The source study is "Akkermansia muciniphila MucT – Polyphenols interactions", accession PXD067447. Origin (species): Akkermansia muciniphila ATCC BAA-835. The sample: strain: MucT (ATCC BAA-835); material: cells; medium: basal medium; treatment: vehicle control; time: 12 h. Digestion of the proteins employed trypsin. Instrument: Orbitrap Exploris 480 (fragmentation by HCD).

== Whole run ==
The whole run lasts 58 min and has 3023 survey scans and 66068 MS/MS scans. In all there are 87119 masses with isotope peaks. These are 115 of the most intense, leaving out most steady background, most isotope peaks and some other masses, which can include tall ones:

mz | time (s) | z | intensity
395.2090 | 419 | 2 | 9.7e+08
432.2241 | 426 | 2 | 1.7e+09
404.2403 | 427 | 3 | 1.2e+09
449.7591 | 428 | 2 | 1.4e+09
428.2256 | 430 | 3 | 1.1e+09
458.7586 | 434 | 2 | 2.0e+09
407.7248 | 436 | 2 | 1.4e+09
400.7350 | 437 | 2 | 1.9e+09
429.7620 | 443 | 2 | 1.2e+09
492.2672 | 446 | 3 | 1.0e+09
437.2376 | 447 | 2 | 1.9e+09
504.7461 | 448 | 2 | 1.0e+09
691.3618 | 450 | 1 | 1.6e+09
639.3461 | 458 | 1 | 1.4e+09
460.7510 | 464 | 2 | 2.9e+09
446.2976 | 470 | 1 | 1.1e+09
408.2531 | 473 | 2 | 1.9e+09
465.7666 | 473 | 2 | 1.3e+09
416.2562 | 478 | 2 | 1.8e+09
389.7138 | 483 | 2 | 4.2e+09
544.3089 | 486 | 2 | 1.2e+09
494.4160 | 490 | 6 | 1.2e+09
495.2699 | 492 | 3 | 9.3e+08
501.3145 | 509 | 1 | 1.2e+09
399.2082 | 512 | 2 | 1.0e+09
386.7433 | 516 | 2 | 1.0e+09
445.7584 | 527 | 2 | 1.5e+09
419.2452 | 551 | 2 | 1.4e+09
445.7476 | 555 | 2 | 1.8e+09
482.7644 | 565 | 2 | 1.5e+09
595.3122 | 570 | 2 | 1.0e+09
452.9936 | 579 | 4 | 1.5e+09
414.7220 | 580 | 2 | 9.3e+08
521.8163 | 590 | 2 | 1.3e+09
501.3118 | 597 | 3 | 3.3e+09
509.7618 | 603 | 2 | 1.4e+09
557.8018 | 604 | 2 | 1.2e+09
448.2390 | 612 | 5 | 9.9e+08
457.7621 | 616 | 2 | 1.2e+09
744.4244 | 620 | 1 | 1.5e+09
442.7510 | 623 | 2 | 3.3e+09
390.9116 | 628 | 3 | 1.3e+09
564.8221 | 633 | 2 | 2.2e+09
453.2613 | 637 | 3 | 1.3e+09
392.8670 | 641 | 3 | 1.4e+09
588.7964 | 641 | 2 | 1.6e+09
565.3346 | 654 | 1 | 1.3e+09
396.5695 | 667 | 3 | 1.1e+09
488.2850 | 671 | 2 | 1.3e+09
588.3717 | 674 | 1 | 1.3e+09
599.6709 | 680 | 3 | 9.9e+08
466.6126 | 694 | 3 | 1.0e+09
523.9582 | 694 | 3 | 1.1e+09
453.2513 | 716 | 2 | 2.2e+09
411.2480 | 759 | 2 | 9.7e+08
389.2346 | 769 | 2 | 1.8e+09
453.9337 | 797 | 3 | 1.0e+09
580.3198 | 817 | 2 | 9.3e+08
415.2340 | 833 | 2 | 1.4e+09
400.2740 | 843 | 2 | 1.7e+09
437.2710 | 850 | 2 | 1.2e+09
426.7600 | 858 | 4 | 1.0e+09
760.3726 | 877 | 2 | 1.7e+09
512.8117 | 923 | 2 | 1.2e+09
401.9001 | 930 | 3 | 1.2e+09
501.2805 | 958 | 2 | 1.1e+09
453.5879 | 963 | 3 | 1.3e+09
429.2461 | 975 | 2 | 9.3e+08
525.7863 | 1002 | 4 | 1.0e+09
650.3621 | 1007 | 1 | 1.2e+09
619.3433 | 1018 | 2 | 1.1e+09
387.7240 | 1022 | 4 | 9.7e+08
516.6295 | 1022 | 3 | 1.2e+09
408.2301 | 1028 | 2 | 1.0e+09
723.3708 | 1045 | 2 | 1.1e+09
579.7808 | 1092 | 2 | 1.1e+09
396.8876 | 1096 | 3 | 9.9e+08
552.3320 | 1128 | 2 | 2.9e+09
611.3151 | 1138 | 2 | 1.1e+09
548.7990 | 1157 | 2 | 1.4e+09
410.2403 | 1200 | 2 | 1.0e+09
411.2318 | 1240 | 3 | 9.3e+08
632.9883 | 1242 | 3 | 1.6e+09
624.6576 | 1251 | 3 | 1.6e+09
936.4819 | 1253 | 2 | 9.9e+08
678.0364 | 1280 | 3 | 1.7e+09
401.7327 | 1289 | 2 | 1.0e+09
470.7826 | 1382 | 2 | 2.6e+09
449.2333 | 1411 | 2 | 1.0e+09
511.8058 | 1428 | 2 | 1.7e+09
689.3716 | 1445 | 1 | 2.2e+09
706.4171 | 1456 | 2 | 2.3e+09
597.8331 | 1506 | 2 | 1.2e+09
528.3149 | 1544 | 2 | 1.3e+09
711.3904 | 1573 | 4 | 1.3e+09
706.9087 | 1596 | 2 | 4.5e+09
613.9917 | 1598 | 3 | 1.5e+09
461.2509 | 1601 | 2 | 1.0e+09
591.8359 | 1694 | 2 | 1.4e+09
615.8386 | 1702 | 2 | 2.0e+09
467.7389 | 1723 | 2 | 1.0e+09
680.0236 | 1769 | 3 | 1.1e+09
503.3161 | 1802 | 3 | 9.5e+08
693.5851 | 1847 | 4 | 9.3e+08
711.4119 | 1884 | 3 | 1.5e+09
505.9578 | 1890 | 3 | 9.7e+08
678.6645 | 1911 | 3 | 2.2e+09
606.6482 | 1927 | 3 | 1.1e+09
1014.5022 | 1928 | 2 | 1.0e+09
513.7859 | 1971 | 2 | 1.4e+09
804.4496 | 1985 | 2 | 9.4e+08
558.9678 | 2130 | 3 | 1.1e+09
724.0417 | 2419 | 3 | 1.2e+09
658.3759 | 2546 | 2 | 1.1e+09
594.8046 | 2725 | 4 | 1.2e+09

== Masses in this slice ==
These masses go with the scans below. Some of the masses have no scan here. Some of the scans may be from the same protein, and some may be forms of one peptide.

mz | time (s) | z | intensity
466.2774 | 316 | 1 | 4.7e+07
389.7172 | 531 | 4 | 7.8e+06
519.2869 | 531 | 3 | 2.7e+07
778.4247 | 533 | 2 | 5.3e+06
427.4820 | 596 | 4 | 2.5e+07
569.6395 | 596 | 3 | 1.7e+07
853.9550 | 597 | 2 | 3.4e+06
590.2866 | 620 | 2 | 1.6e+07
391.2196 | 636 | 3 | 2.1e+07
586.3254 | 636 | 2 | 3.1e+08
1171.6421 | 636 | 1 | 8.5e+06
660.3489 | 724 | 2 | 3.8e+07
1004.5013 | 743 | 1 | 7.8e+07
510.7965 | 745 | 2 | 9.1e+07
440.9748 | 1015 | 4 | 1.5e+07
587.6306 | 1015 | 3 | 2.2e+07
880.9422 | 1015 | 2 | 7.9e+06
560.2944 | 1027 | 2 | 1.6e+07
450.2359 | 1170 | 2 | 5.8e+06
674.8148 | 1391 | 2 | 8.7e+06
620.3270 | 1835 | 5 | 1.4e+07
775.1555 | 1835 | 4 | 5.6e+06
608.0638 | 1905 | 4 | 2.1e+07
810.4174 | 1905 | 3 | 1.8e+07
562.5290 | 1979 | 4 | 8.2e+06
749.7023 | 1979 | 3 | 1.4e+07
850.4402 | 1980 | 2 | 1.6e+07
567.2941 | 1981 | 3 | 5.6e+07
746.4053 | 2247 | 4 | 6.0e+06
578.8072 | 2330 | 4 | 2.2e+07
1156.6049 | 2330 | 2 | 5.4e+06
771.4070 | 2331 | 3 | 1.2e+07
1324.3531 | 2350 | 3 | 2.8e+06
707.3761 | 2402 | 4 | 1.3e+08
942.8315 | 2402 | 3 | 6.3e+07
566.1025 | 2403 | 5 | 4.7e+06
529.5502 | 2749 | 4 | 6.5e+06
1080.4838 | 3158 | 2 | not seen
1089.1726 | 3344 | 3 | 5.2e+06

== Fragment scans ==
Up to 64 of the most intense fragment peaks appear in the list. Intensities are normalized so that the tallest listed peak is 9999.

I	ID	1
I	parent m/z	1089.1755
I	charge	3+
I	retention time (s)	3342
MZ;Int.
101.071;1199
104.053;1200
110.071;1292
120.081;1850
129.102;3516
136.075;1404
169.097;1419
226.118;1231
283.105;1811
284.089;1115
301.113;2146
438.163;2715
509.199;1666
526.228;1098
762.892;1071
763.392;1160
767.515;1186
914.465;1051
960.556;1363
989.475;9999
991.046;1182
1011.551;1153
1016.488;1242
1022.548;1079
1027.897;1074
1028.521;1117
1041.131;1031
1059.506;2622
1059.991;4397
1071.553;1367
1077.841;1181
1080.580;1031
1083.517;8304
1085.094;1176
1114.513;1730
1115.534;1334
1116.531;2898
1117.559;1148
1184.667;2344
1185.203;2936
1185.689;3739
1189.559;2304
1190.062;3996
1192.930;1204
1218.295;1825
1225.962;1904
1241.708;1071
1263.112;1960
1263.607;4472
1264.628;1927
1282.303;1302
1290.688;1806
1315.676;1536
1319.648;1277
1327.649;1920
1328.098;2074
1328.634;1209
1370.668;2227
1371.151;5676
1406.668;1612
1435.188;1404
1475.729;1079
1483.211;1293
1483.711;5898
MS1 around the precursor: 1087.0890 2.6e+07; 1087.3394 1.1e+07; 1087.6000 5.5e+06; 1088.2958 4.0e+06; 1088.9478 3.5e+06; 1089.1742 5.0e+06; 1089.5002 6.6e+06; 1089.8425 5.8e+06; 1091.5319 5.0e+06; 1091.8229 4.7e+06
Fragment matches: 762.89 is y13++, 1059.51 is y18++, 1189.56 is y20++ +FI, 1263.11 is y21++ +F, 1370.67 is y23++ +SQ, 1483.21 is y26++ +PGA, 301.11 is b3 +QGD, 526.23 is b6 +PGA, 129.10 is y1-H2O, 1263.61 is y11-NH3, 283.11 is b3-H2O, 284.09 is b3-NH3, 438.16 is b5-NH3, 509.20 is b6-NH3, 101.07 is a1, 1083.52 is prec-NH3+++, 226.12 is internal PGA, 104.05 is imm(M), 120.08 is imm(F), 763.39 is y13++ iso1, 1190.06 is y20++ iso1
Plausible peptides:
  QGDPGASQFFISFEDDLMRNFGAAERMTK (0.60)
  other (0.40)
Protein: Protein translocase subunit SecA (secA, B2UPV6), if the peptide is right

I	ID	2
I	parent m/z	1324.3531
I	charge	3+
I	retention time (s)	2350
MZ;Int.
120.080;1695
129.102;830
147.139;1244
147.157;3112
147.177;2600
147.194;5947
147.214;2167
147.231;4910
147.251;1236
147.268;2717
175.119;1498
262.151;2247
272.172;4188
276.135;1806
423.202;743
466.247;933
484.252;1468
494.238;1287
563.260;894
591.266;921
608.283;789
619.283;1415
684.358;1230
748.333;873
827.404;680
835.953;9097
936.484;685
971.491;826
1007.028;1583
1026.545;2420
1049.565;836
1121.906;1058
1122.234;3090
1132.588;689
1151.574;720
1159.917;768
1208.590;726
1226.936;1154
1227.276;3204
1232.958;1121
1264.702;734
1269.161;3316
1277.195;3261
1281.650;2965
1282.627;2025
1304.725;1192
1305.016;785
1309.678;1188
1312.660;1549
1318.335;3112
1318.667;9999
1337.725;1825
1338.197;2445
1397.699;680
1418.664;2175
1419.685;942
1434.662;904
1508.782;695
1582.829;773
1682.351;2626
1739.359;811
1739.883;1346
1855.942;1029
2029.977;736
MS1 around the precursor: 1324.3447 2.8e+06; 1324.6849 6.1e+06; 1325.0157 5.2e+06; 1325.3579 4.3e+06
Fragment matches: 175.12 is y1 +R, 262.15 is y2 +S, 684.36 is y5 +RHE, 835.95 is y15++, 1007.03 is y19++, 1277.20 is y24++, 1418.66 is b15, 971.49 is b20-NH3++, 1318.67 is prec-NH3+++, 120.08 is imm(F)
Plausible peptides:
  GAVTVSTNMAGRGTDIKLGEGVADLGGLFVLGTERHESR (0.60)
  other (0.40)
Protein: Protein translocase subunit SecA (secA, B2UPV6), if the peptide is right

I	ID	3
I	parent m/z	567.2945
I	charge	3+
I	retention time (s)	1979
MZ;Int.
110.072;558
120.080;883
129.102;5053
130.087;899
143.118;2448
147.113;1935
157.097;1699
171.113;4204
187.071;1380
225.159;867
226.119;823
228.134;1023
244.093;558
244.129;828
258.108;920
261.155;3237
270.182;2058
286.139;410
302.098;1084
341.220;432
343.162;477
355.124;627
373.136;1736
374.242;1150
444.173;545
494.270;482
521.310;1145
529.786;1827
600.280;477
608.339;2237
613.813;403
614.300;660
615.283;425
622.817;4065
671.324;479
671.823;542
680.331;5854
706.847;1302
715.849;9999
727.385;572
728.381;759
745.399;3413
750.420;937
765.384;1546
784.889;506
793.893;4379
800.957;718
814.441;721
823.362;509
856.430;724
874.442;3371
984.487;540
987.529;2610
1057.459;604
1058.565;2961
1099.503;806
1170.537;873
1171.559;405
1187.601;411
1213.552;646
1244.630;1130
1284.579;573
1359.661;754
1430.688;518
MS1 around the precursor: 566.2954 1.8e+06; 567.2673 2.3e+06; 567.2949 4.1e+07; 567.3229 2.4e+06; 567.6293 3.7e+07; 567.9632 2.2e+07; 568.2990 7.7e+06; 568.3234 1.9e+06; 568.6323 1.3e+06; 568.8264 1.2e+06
Fragment matches: 147.11 is y1 +K, 261.16 is y2 +N, 374.24 is y3 +L, 521.31 is y4 +F, 608.34 is y5 +S, 745.40 is y6 +H, 874.44 is y7 +E, 987.53 is y8 +L, 494.27 is y8++, 1058.57 is y9 +A, 529.79 is y9++, 1187.60 is y10 +E, 1244.63 is y11 +G, 622.82 is y11++, 1359.66 is y12 +D, 680.33 is y12++, 1430.69 is y13 +A, 715.85 is y13++, 765.38 is y14++ +V, 793.89 is y15++ +G, 171.11 is b2 +LG, 270.18 is b3 +V, 341.22 is b4 +A, 129.10 is y1-H2O, 130.09 is y1-NH3, 244.13 is y2-NH3, 727.39 is y6-H2O, 728.38 is y6-NH3, 856.43 is y7-H2O, 613.81 is y11-H2O++, 614.30 is y11-NH3++, 671.32 is y12-H2O++, 671.82 is y12-NH3++, 706.85 is y13-H2O++, 784.89 is y15-H2O++, 143.12 is a2, 157.10 is internal GV, 187.07 is internal AD, 228.13 is internal LN, 244.09 is internal ADG, 258.11 is internal GEA, 286.14 is internal VAD, 302.10 is internal DGE, 343.16 is internal GVAD, 373.14 is internal ADGE, 110.07 is imm(H), 120.08 is imm(F)
Plausible peptides:
  LGVADGEALEHSFLNK (0.99)
Protein: Protein translocase subunit SecA (secA, B2UPV6)

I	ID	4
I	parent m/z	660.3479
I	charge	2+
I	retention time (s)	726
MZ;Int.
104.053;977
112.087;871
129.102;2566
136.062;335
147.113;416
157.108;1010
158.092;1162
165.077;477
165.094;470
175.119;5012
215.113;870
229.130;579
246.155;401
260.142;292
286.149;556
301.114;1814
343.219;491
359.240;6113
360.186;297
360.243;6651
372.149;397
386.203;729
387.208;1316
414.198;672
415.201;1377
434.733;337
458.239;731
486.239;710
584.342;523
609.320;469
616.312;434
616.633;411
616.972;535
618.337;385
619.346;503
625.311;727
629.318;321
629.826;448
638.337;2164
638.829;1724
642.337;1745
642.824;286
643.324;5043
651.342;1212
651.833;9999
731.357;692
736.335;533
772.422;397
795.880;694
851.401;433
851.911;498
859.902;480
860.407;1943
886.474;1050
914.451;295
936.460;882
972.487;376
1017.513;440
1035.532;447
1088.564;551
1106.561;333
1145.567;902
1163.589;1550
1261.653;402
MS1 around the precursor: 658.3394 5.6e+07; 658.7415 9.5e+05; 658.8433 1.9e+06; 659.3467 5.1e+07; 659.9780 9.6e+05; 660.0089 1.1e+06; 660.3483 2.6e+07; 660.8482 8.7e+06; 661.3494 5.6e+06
Fragment matches: 175.12 is y1 +R, 736.34 is y7, 936.46 is y9 +TV, 1035.53 is y10 +V, 1106.56 is y11 +A, 1163.59 is y12 +G, 584.34 is b6, 772.42 is b8 +ST, 886.47 is b9 +N, 1017.51 is b10 +M, 1088.56 is b11 +A, 1145.57 is b12 +G, 157.11 is y1-H2O, 158.09 is y1-NH3, 215.11 is y2-NH3, 286.15 is y3-NH3, 434.73 is b9-H2O++, 651.34 is prec-H2O++, 651.83 is prec-NH3++, 104.05 is imm(M), 112.09 is imm(R-NH3)
Plausible peptides:
  RGAVTVSTNMAGR (0.99)
Protein: Protein translocase subunit SecA (secA, B2UPV6)

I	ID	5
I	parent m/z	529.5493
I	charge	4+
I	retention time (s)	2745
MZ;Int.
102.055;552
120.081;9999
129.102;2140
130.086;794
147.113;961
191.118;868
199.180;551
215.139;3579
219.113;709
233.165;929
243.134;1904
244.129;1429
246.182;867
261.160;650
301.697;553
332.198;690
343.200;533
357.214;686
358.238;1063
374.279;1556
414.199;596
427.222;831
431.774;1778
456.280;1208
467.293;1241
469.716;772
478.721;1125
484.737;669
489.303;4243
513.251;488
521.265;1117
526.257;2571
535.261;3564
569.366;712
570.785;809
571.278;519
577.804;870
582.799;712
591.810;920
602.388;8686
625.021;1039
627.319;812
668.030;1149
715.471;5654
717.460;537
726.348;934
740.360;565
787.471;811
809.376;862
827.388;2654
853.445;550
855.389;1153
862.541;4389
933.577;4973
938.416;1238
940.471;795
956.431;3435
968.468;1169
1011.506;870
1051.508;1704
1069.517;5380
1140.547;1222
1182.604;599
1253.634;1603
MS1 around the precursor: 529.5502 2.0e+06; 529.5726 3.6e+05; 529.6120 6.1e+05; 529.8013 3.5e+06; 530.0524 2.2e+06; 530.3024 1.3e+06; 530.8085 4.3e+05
Fragment matches: 147.11 is y1 +K, 246.18 is y2 +V, 374.28 is y3 +K, 489.30 is y4 +D, 602.39 is y5 +I, 301.70 is y5++, 715.47 is y6 +L, 358.24 is y6++, 862.54 is y7 +F, 431.77 is y7++, 933.58 is y8 +A, 467.29 is y8++, 625.02 is y16+++, 668.03 is y17+++ +E, 243.13 is b2 +LE, 853.45 is b7, 427.22 is b7++, 968.47 is b8 +D, 484.74 is b8++, 1069.52 is b9 +T, 535.26 is b9++, 1182.60 is b10 +I, 591.81 is b10++, 1253.63 is b11 +A, 627.32 is b11++, 129.10 is y1-H2O, 130.09 is y1-NH3, 1051.51 is b9-H2O, 526.26 is b9-H2O++, 582.80 is b10-H2O++, 215.14 is a2, 940.47 is a8, 191.12 is internal AF-CO, 219.11 is internal AF, 233.17 is internal FL-CO, 244.13 is internal DK, 261.16 is internal FL, 332.20 is internal IAF, 343.20 is internal DKV, 357.21 is internal IDK, 456.28 is internal IDKV, 102.06 is imm(E), 120.08 is imm(F)
Plausible peptides:
  LEERPIDDTIAFLIDKVK (0.99)
Protein: Protein translocase subunit SecA (secA, B2UPV6)

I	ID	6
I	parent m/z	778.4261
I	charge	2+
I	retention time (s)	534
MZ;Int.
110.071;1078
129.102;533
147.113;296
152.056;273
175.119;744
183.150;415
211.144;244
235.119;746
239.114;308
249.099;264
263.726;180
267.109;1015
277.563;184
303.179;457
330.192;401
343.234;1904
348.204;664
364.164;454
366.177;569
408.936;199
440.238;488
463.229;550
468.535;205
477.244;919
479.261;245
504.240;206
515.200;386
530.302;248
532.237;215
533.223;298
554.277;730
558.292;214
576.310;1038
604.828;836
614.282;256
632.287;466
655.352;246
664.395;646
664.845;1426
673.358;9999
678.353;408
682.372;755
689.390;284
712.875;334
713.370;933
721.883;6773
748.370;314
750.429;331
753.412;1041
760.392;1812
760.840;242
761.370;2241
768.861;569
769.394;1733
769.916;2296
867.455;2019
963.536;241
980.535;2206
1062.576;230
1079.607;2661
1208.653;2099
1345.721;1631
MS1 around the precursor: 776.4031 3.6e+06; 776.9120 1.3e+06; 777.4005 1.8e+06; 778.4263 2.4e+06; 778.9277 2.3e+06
Fragment matches: 175.12 is y1 +R, 303.18 is y2 +Q, 440.24 is y3 +H, 554.28 is y4 +N, 682.37 is y5 +K, 753.41 is y6 +A, 867.46 is y7 +N, 980.54 is y8 +L, 1079.61 is y9 +V, 1208.65 is y10 +E, 604.83 is y10++, 1345.72 is y11 +H, 673.36 is y11++, 721.88 is y12++ +P, 211.14 is b2 +IP, 348.20 is b3 +H, 477.24 is b4 +E, 576.31 is b5 +V, 689.39 is b6 +L, 1062.58 is y9-NH3, 664.85 is y11-NH3++, 712.88 is y12-H2O++, 713.37 is y12-NH3++, 330.19 is b3-H2O, 183.15 is a2, 769.92 is prec-NH3++, 235.12 is internal PH, 239.11 is internal HE-CO, 249.10 is internal HE-H2O, 267.11 is internal HE, 364.16 is internal PHE, 366.18 is internal HEV, 463.23 is internal PHEV, 479.26 is internal HEVL, 110.07 is imm(H)
Plausible peptides:
  IPHEVLNAKNHQR (0.99)
Protein: Protein translocase subunit SecA (secA, B2UPV6)

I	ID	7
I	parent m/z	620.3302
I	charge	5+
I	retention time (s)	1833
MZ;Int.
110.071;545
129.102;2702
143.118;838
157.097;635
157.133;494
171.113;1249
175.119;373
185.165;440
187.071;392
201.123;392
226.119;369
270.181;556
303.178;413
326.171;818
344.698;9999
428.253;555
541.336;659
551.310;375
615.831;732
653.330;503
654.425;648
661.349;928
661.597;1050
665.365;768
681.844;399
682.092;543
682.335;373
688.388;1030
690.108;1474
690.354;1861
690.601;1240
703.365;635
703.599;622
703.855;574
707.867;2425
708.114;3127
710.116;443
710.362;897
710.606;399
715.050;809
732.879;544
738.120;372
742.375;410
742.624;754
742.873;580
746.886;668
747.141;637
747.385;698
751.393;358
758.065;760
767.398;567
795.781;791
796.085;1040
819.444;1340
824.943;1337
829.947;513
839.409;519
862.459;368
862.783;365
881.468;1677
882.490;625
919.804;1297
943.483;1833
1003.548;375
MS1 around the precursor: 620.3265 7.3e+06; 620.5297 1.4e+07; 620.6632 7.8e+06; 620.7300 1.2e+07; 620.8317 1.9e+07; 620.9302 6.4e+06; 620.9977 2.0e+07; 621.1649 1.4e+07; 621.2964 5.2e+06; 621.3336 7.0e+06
Fragment matches: 175.12 is y1 +R, 303.18 is y2 +Q, 551.31 is y9++, 615.83 is y10++ +E, 665.37 is y11++ +V, 829.95 is y14++ +NKS, 1003.55 is y17++ +SFL, 715.05 is y18+++ +H, 758.07 is y19+++ +E, 819.44 is y21+++ +AL, 862.46 is y22+++ +E, 881.47 is y23+++ +G, 919.80 is y24+++ +D, 943.48 is y25+++ +A, 171.11 is b2 +LG, 270.18 is b3 +V, 143.12 is a2, 110.07 is imm(H)
Plausible peptides:
  LGVADGEALEHSFLNKSVESAQKRVEQR (0.99)
Protein: Protein translocase subunit SecA (secA, B2UPV6)

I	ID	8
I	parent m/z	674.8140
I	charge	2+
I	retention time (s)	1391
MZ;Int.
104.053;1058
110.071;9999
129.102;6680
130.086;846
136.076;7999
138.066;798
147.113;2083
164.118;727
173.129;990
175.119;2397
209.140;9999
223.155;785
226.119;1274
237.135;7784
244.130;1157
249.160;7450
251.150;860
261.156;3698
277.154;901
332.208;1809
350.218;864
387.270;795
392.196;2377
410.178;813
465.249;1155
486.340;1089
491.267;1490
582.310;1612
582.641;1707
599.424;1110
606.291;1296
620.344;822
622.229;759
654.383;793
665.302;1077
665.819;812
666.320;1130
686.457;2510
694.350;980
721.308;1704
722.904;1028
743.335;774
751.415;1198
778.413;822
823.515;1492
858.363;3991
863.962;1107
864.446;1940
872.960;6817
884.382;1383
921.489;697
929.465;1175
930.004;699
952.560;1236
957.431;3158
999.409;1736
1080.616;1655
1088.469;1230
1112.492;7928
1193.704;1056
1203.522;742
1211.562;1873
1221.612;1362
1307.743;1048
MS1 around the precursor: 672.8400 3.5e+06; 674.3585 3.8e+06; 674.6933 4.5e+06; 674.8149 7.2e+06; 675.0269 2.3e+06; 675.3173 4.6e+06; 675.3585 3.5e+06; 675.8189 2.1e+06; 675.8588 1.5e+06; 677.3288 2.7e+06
Fragment matches: 147.11 is y1 +K, 261.16 is y2 +N, 392.20 is y3 +M, 491.27 is y4 +V, 606.29 is y5 +D, 884.38 is y7 +YD, 999.41 is y8 +D, 1112.49 is y9 +L, 1211.56 is y10 +V, 237.14 is b2 +HV, 350.22 is b3 +L, 465.25 is b4 +D, 743.34 is b6 +YD, 858.36 is b7 +D, 957.43 is b8 +V, 1088.47 is b9 +M, 129.10 is y1-H2O, 130.09 is y1-NH3, 244.13 is y2-NH3, 332.21 is b3-H2O, 209.14 is a2, 104.05 is imm(M), 110.07 is imm(H), 136.08 is imm(Y)
Plausible peptides:
  HVLDYDDVMNK (0.99)
Protein: Protein translocase subunit SecA (secA, B2UPV6)

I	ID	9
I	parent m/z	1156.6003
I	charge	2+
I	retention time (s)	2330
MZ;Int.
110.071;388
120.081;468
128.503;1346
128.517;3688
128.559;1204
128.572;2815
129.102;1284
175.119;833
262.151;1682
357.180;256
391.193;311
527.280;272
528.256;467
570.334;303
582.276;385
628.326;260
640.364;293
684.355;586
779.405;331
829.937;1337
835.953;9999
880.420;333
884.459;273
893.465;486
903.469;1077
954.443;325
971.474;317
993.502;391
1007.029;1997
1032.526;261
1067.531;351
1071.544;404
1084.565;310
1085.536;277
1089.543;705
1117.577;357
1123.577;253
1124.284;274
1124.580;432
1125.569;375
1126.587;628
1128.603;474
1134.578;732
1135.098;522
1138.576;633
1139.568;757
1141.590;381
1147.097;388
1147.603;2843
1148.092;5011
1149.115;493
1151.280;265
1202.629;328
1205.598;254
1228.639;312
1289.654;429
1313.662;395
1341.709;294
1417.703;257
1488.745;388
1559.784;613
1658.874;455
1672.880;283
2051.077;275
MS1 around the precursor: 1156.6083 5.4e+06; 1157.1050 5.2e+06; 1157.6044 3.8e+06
Fragment matches: 175.12 is y1 +R, 262.15 is y2 +S, 391.19 is y3 +E, 528.26 is y4 +H, 684.36 is y5 +R, 971.47 is y8 +GTE, 1084.57 is y9 +L, 779.41 is y14++, 835.95 is y15++ +L, 893.47 is y16++ +D, 1007.03 is y19++ +GVA, 1071.54 is y20++ +E, 357.18 is b4, 527.28 is b6 +VA, 1228.64 is b13, 2051.08 is b20, 954.44 is y8-NH3, 1067.53 is y9-NH3, 1313.66 is y11-NH3, 884.46 is b18-NH3++, 1147.60 is prec-H2O++, 1148.09 is prec-NH3++, 110.07 is imm(H), 120.08 is imm(F)
Plausible peptides:
  LGEGVADLGGLFVLGTERHESR (0.99)
Protein: Protein translocase subunit SecA (secA, B2UPV6)
Further peaks fit a co-eluting peptide: IGEAVGIIAAQSIGEPGTQLTMR, 2+, precursor 1156.62. Ions: 640.36 is b7, 903.47 is y8, 1289.65 is y12, 1417.70 is y13, 1488.75 is y14, 1559.78 is y15

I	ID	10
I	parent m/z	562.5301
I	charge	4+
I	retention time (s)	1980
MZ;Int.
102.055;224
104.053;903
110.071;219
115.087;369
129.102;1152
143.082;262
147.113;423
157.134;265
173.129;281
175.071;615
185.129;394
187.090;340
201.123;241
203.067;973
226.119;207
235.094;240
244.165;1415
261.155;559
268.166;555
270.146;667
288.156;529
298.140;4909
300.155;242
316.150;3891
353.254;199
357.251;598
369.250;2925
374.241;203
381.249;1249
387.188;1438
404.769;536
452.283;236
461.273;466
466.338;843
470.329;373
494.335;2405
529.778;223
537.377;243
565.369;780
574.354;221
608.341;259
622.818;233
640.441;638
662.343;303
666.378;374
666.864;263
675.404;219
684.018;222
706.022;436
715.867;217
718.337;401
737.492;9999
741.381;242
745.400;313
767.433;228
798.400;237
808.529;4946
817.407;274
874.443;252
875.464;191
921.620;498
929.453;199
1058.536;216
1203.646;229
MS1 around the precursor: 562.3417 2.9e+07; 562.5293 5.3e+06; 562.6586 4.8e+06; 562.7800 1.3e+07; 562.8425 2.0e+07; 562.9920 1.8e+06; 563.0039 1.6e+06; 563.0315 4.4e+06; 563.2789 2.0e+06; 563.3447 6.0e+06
Against scan 3, the neutral mass is about 547.23 Da heavier. Shared peaks include scan 3's y1, y2, y3, y5, y6, y7 and y11++. Moved by the same mass: that scan's b2 to 718.34 (b6 here), b3 to 817.41 (b7 here).
Fragment matches: 147.11 is y1 +K, 261.16 is y2 +N, 374.24 is y3 +L, 608.34 is y5 +SF, 745.40 is y6 +H, 874.44 is y7 +E, 622.82 is y11++, 662.34 is y18+++, 1058.54 is y19++ +M, 706.02 is y19+++, 718.34 is b6, 817.41 is b7 +V, 129.10 is y1-H2O, 235.09 is a2, 102.06 is imm(E), 104.05 is imm(M), 110.07 is imm(H)
Plausible peptides:
  MMERLGVADGEALEHSFLNK (0.90)
Protein: Protein translocase subunit SecA (secA, B2UPV6)

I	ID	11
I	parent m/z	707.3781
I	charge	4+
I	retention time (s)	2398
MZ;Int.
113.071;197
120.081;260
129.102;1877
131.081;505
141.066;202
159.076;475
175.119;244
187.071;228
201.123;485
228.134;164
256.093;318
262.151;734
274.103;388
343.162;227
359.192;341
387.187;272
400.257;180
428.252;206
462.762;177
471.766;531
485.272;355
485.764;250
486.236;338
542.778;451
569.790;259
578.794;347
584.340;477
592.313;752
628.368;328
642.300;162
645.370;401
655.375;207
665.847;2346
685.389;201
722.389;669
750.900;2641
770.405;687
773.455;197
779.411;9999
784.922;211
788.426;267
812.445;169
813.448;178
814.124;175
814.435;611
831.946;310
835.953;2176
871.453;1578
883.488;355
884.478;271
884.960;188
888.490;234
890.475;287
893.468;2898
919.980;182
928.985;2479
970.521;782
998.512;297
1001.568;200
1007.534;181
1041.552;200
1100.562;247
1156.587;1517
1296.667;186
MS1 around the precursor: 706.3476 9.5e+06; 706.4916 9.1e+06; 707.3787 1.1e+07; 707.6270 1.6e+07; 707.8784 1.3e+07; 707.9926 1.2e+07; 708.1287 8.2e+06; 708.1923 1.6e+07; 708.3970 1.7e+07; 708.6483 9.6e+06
Relative to scan 9, the neutral mass is about 514.30 Da heavier. The peaks in common include that scan's y1, y2, y14++, y15++ and y16++.
Fragment matches: 175.12 is y1 +R, 262.15 is y2 +S, 486.24 is y8++, 542.78 is y9++ +L, 592.31 is y10++ +V, 665.85 is y11++ +F, 722.39 is y12++ +L, 750.90 is y13++ +G, 779.41 is y14++ +G, 835.95 is y15++ +L, 893.47 is y16++ +D, 928.99 is y17++ +A, 159.08 is b2 +GT, 274.10 is b3 +D, 387.19 is b4 +I, 628.37 is b6 +KL, 685.39 is b7 +G, 814.44 is b8 +E, 871.45 is b9 +G, 970.52 is b10 +V, 485.76 is b10++, 1041.55 is b11 +A, 1156.59 is b12 +D, 578.79 is b12++, 770.41 is y14-H2O++, 884.96 is y16-NH3++, 919.98 is y17-H2O++, 998.51 is y19-NH3++, 141.07 is b2-H2O, 256.09 is b3-H2O, 569.79 is b12-H2O++, 131.08 is a2, 359.19 is a4, 187.07 is internal GE, 228.13 is internal GVA, 343.16 is internal GEGV, 428.25 is internal KLGE, 120.08 is imm(F)
Plausible peptides:
  GTDIKLGEGVADLGGLFVLGTERHESR (0.99)
Protein: Protein translocase subunit SecA (secA, B2UPV6)

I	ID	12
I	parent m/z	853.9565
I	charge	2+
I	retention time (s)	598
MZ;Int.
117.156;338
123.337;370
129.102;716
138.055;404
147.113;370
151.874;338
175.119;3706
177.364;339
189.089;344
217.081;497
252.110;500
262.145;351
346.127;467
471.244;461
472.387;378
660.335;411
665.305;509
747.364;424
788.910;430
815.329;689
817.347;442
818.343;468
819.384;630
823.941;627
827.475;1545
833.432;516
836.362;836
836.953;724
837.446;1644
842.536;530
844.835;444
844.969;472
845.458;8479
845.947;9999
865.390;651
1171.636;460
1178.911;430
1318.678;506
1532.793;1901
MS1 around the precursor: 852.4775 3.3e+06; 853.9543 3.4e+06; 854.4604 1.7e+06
Fragment matches: 175.12 is y1 +R, 842.54 is y8, 1171.64 is y11 +EAE, 252.11 is b2 +NH, 665.31 is b5 +QRE, 865.39 is b7 +AE, 1532.79 is b14, 845.46 is prec-NH3++
Plausible peptides:
  NHQREAEIVAQAGKR (0.90)
Protein: Protein translocase subunit SecA (secA, B2UPV6)

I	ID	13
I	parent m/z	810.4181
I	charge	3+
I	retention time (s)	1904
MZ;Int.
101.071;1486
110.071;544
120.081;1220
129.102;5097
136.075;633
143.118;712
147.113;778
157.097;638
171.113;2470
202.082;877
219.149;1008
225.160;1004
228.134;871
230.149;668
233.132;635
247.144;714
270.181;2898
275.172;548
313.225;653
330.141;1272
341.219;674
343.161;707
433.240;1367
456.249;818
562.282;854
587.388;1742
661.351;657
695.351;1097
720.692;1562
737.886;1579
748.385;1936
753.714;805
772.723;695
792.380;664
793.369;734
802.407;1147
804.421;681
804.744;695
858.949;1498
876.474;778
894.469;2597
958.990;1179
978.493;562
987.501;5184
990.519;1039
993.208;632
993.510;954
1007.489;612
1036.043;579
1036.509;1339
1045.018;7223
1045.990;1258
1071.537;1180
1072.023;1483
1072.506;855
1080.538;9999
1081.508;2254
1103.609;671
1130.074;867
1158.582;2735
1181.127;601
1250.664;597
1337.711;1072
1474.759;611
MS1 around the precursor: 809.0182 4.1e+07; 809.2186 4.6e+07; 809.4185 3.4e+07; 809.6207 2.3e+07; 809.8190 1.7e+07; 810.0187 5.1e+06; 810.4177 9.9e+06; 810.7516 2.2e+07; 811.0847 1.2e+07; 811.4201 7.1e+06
Relative to scan 7, the neutral mass is about 668.38 Da lighter. Shared peaks include that scan's b2 and b3. Moved by the same mass, divided by the ion's charge: scan 7's y25+++ to 720.69 (y20+++ here).
Fragment matches: 147.11 is y1 +K, 275.17 is y2 +Q, 433.24 is y4 +SA, 562.28 is y5 +E, 661.35 is y6 +V, 748.39 is y7 +S, 876.47 is y8 +K, 990.52 is y9 +N, 1103.61 is y10 +L, 1250.66 is y11 +F, 1337.71 is y12 +S, 1474.76 is y13 +H, 737.89 is y13++, 802.41 is y14++ +E, 858.95 is y15++ +L, 894.47 is y16++ +A, 958.99 is y17++ +E, 987.50 is y18++ +G, 1045.02 is y19++ +D, 1080.54 is y20++ +A, 720.69 is y20+++, 1130.07 is y21++ +V, 753.71 is y21+++, 1158.58 is y22++ +G, 772.72 is y22+++, 171.11 is b2 +LG, 270.18 is b3 +V, 341.22 is b4 +A, 456.25 is b5 +D, 129.10 is y1-H2O, 978.49 is y18-H2O++, 1036.51 is y19-NH3++, 1071.54 is y20-H2O++, 1072.02 is y20-NH3++, 143.12 is a2, 313.23 is a4, 804.42 is prec-H2O+++, 804.74 is prec-NH3+++, 157.10 is internal GV, 228.13 is internal LN, 343.16 is internal GVAD, 101.07 is imm(Q), 110.07 is imm(H), 120.08 is imm(F)
Plausible peptides:
  LGVADGEALEHSFLNKSVESAQK (0.99)
Protein: Protein translocase subunit SecA (secA, B2UPV6)

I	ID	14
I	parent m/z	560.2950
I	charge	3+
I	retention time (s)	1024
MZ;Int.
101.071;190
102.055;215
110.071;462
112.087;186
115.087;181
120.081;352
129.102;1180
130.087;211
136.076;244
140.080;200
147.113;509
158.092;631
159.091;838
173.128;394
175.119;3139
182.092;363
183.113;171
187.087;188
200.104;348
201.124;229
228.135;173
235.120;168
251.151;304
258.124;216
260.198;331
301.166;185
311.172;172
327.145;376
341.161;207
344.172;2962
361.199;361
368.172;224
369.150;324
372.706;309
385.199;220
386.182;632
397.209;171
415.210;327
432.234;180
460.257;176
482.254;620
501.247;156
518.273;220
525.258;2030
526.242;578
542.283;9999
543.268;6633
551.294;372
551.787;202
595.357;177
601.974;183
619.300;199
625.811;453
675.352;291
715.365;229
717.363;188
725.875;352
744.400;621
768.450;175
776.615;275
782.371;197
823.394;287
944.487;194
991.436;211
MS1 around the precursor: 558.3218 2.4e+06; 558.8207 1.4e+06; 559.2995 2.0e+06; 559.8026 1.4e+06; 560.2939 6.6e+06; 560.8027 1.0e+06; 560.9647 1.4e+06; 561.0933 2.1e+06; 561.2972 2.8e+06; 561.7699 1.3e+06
Fragment matches: 147.11 is y1 +K, 260.20 is y2 +I, 625.81 is y12++, 675.35 is y13++ +V, 725.88 is y14++ +T, 228.14 is b3 +GAV, 129.10 is y1-H2O, 130.09 is y1-NH3, 717.36 is y14-NH3++, 311.17 is b4-H2O, 101.07 is a2, 112.09 is imm(R-NH3)
Plausible peptides:
  GAVTVSTNMAGRGTDIK at M+1 (0.80)
  other (0.20)
Protein: Protein translocase subunit SecA (secA, B2UPV6), if the peptide is right

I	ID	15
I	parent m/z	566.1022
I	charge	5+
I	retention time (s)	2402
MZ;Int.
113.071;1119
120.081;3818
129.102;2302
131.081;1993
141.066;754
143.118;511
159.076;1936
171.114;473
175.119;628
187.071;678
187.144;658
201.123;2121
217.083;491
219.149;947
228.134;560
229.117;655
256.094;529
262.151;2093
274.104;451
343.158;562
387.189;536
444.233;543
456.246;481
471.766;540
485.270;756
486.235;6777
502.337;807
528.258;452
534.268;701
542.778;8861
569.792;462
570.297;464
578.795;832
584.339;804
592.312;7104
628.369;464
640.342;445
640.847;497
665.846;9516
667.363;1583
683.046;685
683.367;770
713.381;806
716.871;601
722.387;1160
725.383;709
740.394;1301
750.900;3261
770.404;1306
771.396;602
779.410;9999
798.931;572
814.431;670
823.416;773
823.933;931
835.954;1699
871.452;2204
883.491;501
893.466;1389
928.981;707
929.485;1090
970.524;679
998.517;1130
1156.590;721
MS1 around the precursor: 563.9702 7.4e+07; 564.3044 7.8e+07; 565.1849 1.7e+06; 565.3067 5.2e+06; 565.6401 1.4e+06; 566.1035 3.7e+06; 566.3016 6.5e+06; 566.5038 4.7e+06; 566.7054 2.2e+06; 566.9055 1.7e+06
Same neutral mass as scan 11, in a different charge state and at about the same time. Shared peaks include scan 11's y10++, y11++, y12++, y13++, y14++, y15++, y16++ and y17++.
Fragment matches: 175.12 is y1 +R, 262.15 is y2 +S, 528.26 is y4 +HE, 486.24 is y8++, 542.78 is y9++ +L, 592.31 is y10++ +V, 665.85 is y11++ +F, 444.23 is y11+++, 722.39 is y12++ +L, 750.90 is y13++ +G, 779.41 is y14++ +G, 835.95 is y15++ +L, 893.47 is y16++ +D, 928.98 is y17++ +A, 771.40 is y22+++, 159.08 is b2 +GT, 274.10 is b3 +D, 387.19 is b4 +I, 628.37 is b6 +KL, 814.43 is b8 +GE, 871.45 is b9 +G, 970.52 is b10 +V, 1156.59 is b12 +AD, 578.80 is b12++, 534.27 is y9-NH3++, 713.38 is y12-H2O++, 770.40 is y14-H2O++, 998.52 is y19-NH3++, 141.07 is b2-H2O, 256.09 is b3-H2O, 569.79 is b12-H2O++, 740.39 is b16-NH3++, 131.08 is a2, 143.12 is internal LG-CO, 171.11 is internal LG, 187.07 is internal GE, 201.12 is internal DI-CO, 217.08 is internal TD, 228.13 is internal GVA, 229.12 is internal DI, 120.08 is imm(F), 570.30 is b12-H2O++ iso1, 929.49 is y17++ iso1
Plausible peptides:
  GTDIKLGEGVADLGGLFVLGTERHESR (0.99)
Protein: Protein translocase subunit SecA (secA, B2UPV6)

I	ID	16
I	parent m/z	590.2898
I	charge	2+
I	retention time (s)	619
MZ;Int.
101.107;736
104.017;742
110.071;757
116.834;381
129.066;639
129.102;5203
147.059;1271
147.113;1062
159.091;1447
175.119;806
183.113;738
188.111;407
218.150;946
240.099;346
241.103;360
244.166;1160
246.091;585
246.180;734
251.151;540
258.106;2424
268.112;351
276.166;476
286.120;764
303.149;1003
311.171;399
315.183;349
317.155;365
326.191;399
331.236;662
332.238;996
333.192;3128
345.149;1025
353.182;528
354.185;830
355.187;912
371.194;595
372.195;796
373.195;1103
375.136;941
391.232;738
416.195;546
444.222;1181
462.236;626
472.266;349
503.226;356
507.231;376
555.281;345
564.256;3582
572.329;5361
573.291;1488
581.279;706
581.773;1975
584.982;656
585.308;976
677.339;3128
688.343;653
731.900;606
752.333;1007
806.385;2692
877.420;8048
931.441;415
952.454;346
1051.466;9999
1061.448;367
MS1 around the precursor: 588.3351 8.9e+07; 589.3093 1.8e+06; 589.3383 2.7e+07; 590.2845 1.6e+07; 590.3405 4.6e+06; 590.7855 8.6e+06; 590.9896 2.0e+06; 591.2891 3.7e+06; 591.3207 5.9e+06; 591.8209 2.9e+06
Fragment matches: 175.12 is y1 +R, 564.26 is y5, 752.33 is y7 +ST, 952.45 is y9 +TV, 129.07 is b2 +GA, 877.42 is b9, 688.34 is y7-CH4SO, 311.17 is b4-H2O, 581.77 is prec-NH3++
Plausible peptides:
  GAVTVSTNM[Oxidation]AGR (0.90)
Protein: Protein translocase subunit SecA (secA, B2UPV6)

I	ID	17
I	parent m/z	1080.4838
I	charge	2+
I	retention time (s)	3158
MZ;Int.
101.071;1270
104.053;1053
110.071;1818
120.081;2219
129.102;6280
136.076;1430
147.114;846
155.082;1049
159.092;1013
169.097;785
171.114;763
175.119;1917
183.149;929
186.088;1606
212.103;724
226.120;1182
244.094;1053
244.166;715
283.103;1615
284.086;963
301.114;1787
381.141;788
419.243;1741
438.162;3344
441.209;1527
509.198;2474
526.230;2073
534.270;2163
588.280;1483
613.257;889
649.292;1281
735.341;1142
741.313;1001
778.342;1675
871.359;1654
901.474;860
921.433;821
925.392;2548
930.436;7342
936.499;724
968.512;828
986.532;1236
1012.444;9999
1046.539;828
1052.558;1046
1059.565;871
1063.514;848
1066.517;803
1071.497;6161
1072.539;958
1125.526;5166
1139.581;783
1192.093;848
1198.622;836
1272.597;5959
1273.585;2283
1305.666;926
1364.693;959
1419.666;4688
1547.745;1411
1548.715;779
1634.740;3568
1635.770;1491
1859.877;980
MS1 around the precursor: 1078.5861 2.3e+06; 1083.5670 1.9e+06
Fragment matches: 175.12 is y1 +R, 419.24 is y3 +LM, 534.27 is y4 +D, 649.29 is y5 +D, 778.34 is y6 +E, 1012.44 is y8 +SF, 1125.53 is y9 +I, 1272.60 is y10 +F, 1419.67 is y11 +F, 1547.75 is y12 +Q, 1634.74 is y13 +S, 1859.88 is y16 +PGA, 930.44 is y16++, 186.09 is b2 +QG, 301.11 is b3 +D, 526.23 is b6 +PGA, 613.26 is b7 +S, 741.31 is b8 +Q, 921.43 is y16-H2O++, 283.10 is b3-H2O, 284.09 is b3-NH3, 381.14 is b4-NH3, 438.16 is b5-NH3, 509.20 is b6-NH3, 871.36 is b9-NH3, 101.07 is a1, 1071.50 is prec-H2O++, 155.08 is internal PG, 226.12 is internal PGA, 441.21 is internal PGASQ, 588.28 is internal PGASQF, 104.05 is imm(M), 120.08 is imm(F)
Plausible peptides:
  QGDPGASQFFISFEDDLMR (0.90)
Protein: Protein translocase subunit SecA (secA, B2UPV6)

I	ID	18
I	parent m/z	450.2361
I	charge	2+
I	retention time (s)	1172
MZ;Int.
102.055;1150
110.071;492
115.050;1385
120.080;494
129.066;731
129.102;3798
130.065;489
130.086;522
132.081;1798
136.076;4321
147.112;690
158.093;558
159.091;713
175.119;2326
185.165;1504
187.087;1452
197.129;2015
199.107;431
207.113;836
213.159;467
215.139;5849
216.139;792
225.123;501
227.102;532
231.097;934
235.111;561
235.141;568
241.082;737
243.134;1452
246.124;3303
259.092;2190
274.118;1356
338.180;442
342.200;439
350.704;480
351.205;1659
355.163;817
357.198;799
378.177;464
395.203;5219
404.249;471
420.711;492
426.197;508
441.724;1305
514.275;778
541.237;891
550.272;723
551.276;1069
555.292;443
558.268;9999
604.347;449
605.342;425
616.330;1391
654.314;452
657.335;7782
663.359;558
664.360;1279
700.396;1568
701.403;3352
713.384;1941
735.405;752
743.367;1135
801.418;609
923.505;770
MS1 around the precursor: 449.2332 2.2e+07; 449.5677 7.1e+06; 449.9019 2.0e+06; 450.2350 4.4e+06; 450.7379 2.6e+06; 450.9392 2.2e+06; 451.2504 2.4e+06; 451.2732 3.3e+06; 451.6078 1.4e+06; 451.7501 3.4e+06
Fragment matches: 175.12 is y1 +R, 338.18 is y2 +Y, 395.20 is y3 +G, 558.27 is y4 +Y, 657.34 is y5 +V, 243.13 is b2 +EI, 342.20 is b3 +V, 158.09 is y1-NH3, 378.18 is y3-NH3, 541.24 is y4-NH3, 225.12 is b2-H2O, 102.06 is a1, 215.14 is a2, 441.72 is prec-NH3++, 185.17 is internal IV-CO, 213.16 is internal IV, 136.08 is imm(Y)
Plausible peptides:
  EIVYGYR (0.99)
Protein: Protein translocase subunit SecA (secA, B2UPV6)

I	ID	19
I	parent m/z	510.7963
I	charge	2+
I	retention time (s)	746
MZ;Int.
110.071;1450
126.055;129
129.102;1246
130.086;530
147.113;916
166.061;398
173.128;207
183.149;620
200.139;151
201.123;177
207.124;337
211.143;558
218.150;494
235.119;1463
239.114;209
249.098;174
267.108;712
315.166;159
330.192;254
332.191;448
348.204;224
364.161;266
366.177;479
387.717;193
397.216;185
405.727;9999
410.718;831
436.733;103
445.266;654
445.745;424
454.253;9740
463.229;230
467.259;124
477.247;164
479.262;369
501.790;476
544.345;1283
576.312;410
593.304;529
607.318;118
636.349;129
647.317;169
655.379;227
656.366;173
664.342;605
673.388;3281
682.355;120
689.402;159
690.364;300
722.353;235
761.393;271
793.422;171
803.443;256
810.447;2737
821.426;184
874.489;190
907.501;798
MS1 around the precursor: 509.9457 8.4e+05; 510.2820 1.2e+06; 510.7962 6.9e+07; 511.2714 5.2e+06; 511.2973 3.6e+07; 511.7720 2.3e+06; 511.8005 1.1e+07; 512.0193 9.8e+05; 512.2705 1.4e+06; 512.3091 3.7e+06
Relative to scan 6, this peptide measures about 535.26 Da lighter. Recurring here: scan 6's b2, b3, b4, b5 and b6. Moved by the same mass: scan 6's y5 to 147.11 (y1 here), y6 to 218.15 (y2 here), y7 to 332.19 (y3 here), y9 to 544.35 (y5 here), y10 to 673.39 (y6 here).
Fragment matches: 147.11 is y1 +K, 218.15 is y2 +A, 332.19 is y3 +N, 544.35 is y5 +VL, 673.39 is y6 +E, 810.45 is y7 +H, 405.73 is y7++, 907.50 is y8 +P, 454.25 is y8++, 211.14 is b2 +IP, 348.20 is b3 +H, 477.25 is b4 +E, 576.31 is b5 +V, 689.40 is b6 +L, 803.44 is b7 +N, 874.49 is b8 +A, 129.10 is y1-H2O, 130.09 is y1-NH3, 200.14 is y2-H2O, 201.12 is y2-NH3, 315.17 is y3-NH3, 655.38 is y6-H2O, 656.37 is y6-NH3, 793.42 is y7-NH3, 397.22 is y7-NH3++, 445.75 is y8-NH3++, 330.19 is b3-H2O, 183.15 is a2, 501.79 is prec-H2O++, 207.12 is internal PH-CO, 235.12 is internal PH, 239.11 is internal HE-CO, 249.10 is internal HE-H2O, 267.11 is internal HE, 364.16 is internal PHE, 366.18 is internal HEV, 463.23 is internal PHEV, 479.26 is internal HEVL, 110.07 is imm(H)
Plausible peptides:
  IPHEVLNAK (0.99)
Protein: Protein translocase subunit SecA (secA, B2UPV6)

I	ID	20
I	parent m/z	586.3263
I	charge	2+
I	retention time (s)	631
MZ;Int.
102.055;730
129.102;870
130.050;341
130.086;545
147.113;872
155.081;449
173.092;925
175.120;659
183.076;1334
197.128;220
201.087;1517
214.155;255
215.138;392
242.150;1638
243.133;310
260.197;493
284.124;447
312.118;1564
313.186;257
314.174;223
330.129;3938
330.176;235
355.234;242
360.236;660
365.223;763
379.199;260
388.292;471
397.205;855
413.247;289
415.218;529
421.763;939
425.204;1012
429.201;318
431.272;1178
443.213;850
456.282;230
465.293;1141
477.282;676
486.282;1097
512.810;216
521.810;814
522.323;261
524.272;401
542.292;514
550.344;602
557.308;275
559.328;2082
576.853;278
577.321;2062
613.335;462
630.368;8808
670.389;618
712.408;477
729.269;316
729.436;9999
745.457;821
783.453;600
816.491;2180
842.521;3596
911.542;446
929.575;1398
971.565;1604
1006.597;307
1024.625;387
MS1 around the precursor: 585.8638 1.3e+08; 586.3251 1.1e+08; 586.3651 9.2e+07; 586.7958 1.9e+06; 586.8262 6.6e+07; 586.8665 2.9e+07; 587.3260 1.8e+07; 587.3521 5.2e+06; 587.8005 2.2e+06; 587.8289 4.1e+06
Compared with scan 12, this peptide measures about 535.26 Da lighter. Recurring here: that scan's y1 and y8. Shifted by that mass: scan 12's b7 to 330.13 (b3 here).
Fragment matches: 175.12 is y1 +R, 360.24 is y3 +GK, 431.27 is y4 +A, 559.33 is y5 +Q, 630.37 is y6 +A, 729.44 is y7 +V, 365.22 is y7++, 842.52 is y8 +I, 421.76 is y8++, 971.57 is y9 +E, 486.28 is y9++, 521.81 is y10++ +A, 201.09 is b2 +EA, 330.13 is b3 +E, 443.21 is b4 +I, 613.34 is y6-NH3, 712.41 is y7-NH3, 413.25 is y8-NH3++, 477.28 is y9-H2O++, 183.08 is b2-H2O, 312.12 is b3-H2O, 425.20 is b4-H2O, 524.27 is b5-H2O, 102.06 is a1, 173.09 is a2, 415.22 is a4, 577.32 is prec-H2O++, 215.14 is internal EI-CO, 243.13 is internal EI, 314.17 is internal AEI
Plausible peptides:
  EAEIVAQAGKR (0.99)
Protein: Protein translocase subunit SecA (secA, B2UPV6)
Further peaks fit a co-eluting peptide: AGILANKDKIK, 2+, precursor 585.86. Ions: 147.11 is y1, 242.15 is b3, 260.20 is y2, 355.23 is b4, 388.29 is y3, 745.46 is y6, 816.49 is y7, 929.58 is y8

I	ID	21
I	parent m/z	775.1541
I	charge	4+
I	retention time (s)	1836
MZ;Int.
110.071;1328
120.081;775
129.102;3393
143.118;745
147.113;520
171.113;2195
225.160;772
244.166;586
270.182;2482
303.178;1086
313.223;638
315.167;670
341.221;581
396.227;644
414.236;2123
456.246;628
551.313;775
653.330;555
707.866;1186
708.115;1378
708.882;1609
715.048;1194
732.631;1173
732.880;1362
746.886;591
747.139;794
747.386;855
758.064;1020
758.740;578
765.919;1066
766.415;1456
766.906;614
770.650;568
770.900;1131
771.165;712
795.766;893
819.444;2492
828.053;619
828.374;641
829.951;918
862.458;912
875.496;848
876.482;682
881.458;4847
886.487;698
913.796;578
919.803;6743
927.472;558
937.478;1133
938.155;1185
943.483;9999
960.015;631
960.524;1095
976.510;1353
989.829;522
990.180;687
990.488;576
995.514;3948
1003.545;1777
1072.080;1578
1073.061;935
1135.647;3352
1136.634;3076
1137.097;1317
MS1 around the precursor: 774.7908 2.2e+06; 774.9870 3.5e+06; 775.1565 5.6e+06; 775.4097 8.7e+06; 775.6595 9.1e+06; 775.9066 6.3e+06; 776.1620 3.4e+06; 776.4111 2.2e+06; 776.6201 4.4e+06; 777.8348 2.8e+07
Same neutral mass as scan 7, at another charge and at about the same time. Recurring here: scan 7's y17++, y18+++, y19+++, y21+++, y22+++, y23+++, y24+++ and y25+++.
Fragment matches: 303.18 is y2 +QR, 551.31 is y9++, 708.88 is y12++ +SVE, 829.95 is y14++ +NK, 886.49 is y15++ +L, 960.02 is y16++ +F, 1003.55 is y17++ +S, 1072.08 is y18++ +H, 715.05 is y18+++, 758.06 is y19+++ +E, 795.77 is y20+++ +L, 819.44 is y21+++ +A, 862.46 is y22+++ +E, 881.46 is y23+++ +G, 919.80 is y24+++ +D, 943.48 is y25+++ +A, 707.87 is y25++++, 976.51 is y26+++ +V, 732.63 is y26++++, 995.51 is y27+++ +G, 746.89 is y27++++, 171.11 is b2 +LG, 270.18 is b3 +V, 341.22 is b4 +A, 456.25 is b5 +D, 937.48 is b10-H2O, 990.49 is b19-NH3++, 143.12 is a2, 313.22 is a4, 770.65 is prec-H2O++++, 770.90 is prec-NH3++++, 110.07 is imm(H), 120.08 is imm(F), 708.12 is y25++++ iso1, 732.88 is y26++++ iso1, 747.14 is y27++++ iso1, 747.39 is y27++++ iso2, 960.52 is y16++ iso1
Plausible peptides:
  LGVADGEALEHSFLNKSVESAQKRVEQR (0.99)
Protein: Protein translocase subunit SecA (secA, B2UPV6)

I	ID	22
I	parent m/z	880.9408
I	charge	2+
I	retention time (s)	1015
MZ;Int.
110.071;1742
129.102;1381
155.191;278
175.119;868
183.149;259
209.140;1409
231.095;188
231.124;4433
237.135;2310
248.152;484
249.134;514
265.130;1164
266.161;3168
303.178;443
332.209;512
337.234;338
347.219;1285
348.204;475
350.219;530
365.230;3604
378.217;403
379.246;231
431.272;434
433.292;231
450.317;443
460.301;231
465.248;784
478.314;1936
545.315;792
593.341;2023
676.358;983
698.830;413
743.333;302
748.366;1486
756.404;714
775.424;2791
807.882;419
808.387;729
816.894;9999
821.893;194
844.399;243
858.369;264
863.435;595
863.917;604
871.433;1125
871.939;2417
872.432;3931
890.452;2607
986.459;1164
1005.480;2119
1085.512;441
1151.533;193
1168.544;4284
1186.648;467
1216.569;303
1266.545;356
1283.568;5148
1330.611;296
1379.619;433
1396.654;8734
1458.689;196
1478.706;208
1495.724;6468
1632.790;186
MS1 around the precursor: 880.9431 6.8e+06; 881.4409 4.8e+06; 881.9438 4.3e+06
Fragment matches: 175.12 is y1 +R, 303.18 is y2 +Q, 431.27 is y3 +K, 545.32 is y4 +N, 676.36 is y5 +M, 775.42 is y6 +V, 890.45 is y7 +D, 1005.48 is y8 +D, 1168.54 is y9 +Y, 1283.57 is y10 +D, 1396.65 is y11 +L, 698.83 is y11++, 1495.72 is y12 +V, 748.37 is y12++, 1632.79 is y13 +H, 816.89 is y13++, 266.16 is b2 +KH, 365.23 is b3 +V, 478.31 is b4 +L, 593.34 is b5 +D, 756.40 is b6 +Y, 871.43 is b7 +D, 986.46 is b8 +D, 1216.57 is b10 +VM, 1330.61 is b11 +N, 1266.55 is y10-NH3, 1379.62 is y11-NH3, 1478.71 is y12-NH3, 807.88 is y13-H2O++, 808.39 is y13-NH3++, 248.15 is b2-H2O, 249.13 is b2-NH3, 347.22 is b3-H2O, 348.20 is b3-NH3, 460.30 is b4-H2O, 337.23 is a3, 450.32 is a4, 871.94 is prec-H2O++, 872.43 is prec-NH3++, 209.14 is internal HV-CO, 237.14 is internal HV, 350.22 is internal HVL, 465.25 is internal HVLD, 110.07 is imm(H)
Plausible peptides:
  KHVLDYDDVMNKQR (0.99)
Protein: Protein translocase subunit SecA (secA, B2UPV6)

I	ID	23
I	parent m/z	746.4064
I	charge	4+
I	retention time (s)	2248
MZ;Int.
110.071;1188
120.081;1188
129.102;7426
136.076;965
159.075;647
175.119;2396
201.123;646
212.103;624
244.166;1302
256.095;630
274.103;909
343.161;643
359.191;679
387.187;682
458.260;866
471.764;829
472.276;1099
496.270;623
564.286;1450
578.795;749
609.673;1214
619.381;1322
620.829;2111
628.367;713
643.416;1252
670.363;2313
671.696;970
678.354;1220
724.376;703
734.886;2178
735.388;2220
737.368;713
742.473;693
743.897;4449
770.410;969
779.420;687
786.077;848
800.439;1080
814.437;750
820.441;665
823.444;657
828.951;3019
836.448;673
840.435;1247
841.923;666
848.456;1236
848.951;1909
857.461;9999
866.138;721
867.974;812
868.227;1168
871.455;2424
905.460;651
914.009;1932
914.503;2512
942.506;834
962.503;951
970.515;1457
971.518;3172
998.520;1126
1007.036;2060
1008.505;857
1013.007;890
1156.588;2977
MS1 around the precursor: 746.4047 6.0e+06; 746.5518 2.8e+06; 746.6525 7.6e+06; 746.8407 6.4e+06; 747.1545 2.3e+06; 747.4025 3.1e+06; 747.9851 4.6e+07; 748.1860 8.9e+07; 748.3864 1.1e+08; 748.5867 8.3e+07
Compared with scan 11, the neutral mass is about 156.11 Da heavier. The peaks in common include that scan's b4, b6, b8, b9, b10, b12, b12++ and y1. Moved by the same mass, divided by the ion's charge: scan 11's y8++ to 564.29 (y9++ here), y9++ to 620.83 (y10++ here), y10++ to 670.36 (y11++ here), y11++ to 743.90 (y12++ here), y12++ to 800.44 (y13++ here).
Fragment matches: 175.12 is y1 +R, 564.29 is y9++, 620.83 is y10++ +L, 670.36 is y11++ +V, 743.90 is y12++ +F, 496.27 is y12+++, 800.44 is y13++ +L, 828.95 is y14++ +G, 857.46 is y15++ +G, 914.01 is y16++ +L, 609.67 is y16+++, 971.52 is y17++ +D, 1007.04 is y18++ +A, 671.70 is y18+++, 823.44 is y23+++, 866.14 is y24+++ +K, 159.08 is b2 +GT, 274.10 is b3 +D, 387.19 is b4 +I, 628.37 is b6 +KL, 814.44 is b8 +GE, 871.46 is b9 +G, 970.52 is b10 +V, 1156.59 is b12 +AD, 578.80 is b12++, 734.89 is y12-H2O++, 735.39 is y12-NH3++, 820.44 is y14-NH3++, 848.46 is y15-H2O++, 848.95 is y15-NH3++, 962.50 is y17-H2O++, 998.52 is y18-NH3++, 256.10 is b3-H2O, 359.19 is a4, 343.16 is internal GEGV, 458.26 is internal TDIK, 110.07 is imm(H), 120.08 is imm(F), 914.50 is y16++ iso1
Plausible peptides:
  GTDIKLGEGVADLGGLFVLGTERHESRR (0.90)
Protein: Protein translocase subunit SecA (secA, B2UPV6)

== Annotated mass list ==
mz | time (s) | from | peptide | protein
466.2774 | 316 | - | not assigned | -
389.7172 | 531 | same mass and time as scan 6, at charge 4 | IPHEVLNAKNHQR | secA
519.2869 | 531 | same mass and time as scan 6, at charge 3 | IPHEVLNAKNHQR | secA
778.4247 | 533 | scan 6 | IPHEVLNAKNHQR | secA
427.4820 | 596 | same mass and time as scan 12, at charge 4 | NHQREAEIVAQAGKR | secA
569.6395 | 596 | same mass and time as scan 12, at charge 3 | NHQREAEIVAQAGKR | secA
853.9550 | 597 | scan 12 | NHQREAEIVAQAGKR | secA
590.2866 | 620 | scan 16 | GAVTVSTNM[Oxidation]AGR | secA
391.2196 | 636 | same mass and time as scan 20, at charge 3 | EAEIVAQAGKR | secA
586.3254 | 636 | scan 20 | EAEIVAQAGKR | secA
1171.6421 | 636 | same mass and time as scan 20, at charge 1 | EAEIVAQAGKR | secA
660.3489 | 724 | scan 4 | RGAVTVSTNMAGR | secA
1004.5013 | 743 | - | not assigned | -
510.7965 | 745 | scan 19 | IPHEVLNAK | secA
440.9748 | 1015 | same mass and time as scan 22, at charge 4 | KHVLDYDDVMNKQR | secA
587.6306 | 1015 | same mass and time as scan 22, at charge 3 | KHVLDYDDVMNKQR | secA
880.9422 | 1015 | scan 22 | KHVLDYDDVMNKQR | secA
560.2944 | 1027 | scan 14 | GAVTVSTNMAGRGTDIK at M+1 (uncertain) | secA, if the peptide is right
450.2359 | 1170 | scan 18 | EIVYGYR | secA
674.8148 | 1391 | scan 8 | HVLDYDDVMNK | secA
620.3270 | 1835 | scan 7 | LGVADGEALEHSFLNKSVESAQKRVEQR | secA
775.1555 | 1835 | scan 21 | LGVADGEALEHSFLNKSVESAQKRVEQR | secA
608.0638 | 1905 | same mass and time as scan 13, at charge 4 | LGVADGEALEHSFLNKSVESAQK | secA
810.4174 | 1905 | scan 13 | LGVADGEALEHSFLNKSVESAQK | secA
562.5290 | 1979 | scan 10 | MMERLGVADGEALEHSFLNK | secA
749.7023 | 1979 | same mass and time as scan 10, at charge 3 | MMERLGVADGEALEHSFLNK | secA
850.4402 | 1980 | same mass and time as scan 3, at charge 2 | LGVADGEALEHSFLNK | secA
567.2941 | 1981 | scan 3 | LGVADGEALEHSFLNK | secA
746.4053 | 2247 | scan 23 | GTDIKLGEGVADLGGLFVLGTERHESRR | secA
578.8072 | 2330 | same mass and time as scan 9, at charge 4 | LGEGVADLGGLFVLGTERHESR | secA
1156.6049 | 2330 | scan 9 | LGEGVADLGGLFVLGTERHESR | secA
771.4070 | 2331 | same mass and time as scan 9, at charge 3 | LGEGVADLGGLFVLGTERHESR | secA
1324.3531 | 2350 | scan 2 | GAVTVSTNMAGRGTDIKLGEGVADLGGLFVLGTERHESR (uncertain) | secA, if the peptide is right
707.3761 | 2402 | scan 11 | GTDIKLGEGVADLGGLFVLGTERHESR | secA
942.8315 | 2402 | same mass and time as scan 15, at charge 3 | GTDIKLGEGVADLGGLFVLGTERHESR | secA
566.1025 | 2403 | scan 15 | GTDIKLGEGVADLGGLFVLGTERHESR | secA
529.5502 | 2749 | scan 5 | LEERPIDDTIAFLIDKVK | secA
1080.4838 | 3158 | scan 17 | QGDPGASQFFISFEDDLMR | secA
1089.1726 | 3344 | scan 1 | QGDPGASQFFISFEDDLMRNFGAAERMTK (uncertain) | secA, if the peptide is right

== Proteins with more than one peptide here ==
- Scans 3, 4, 5, 6, 7, 8, 9, 10, 11, 12, 13, 15, 16, 17, 18, 19, 20, 21, 22 and 23: 18 peptides of Protein translocase subunit SecA (secA, B2UPV6). These scans cover residues 647-710, 722-740, 751-782, 788-808 and 869-886 of its 1117 residues. Scans 1, 2 and 14 may belong here too.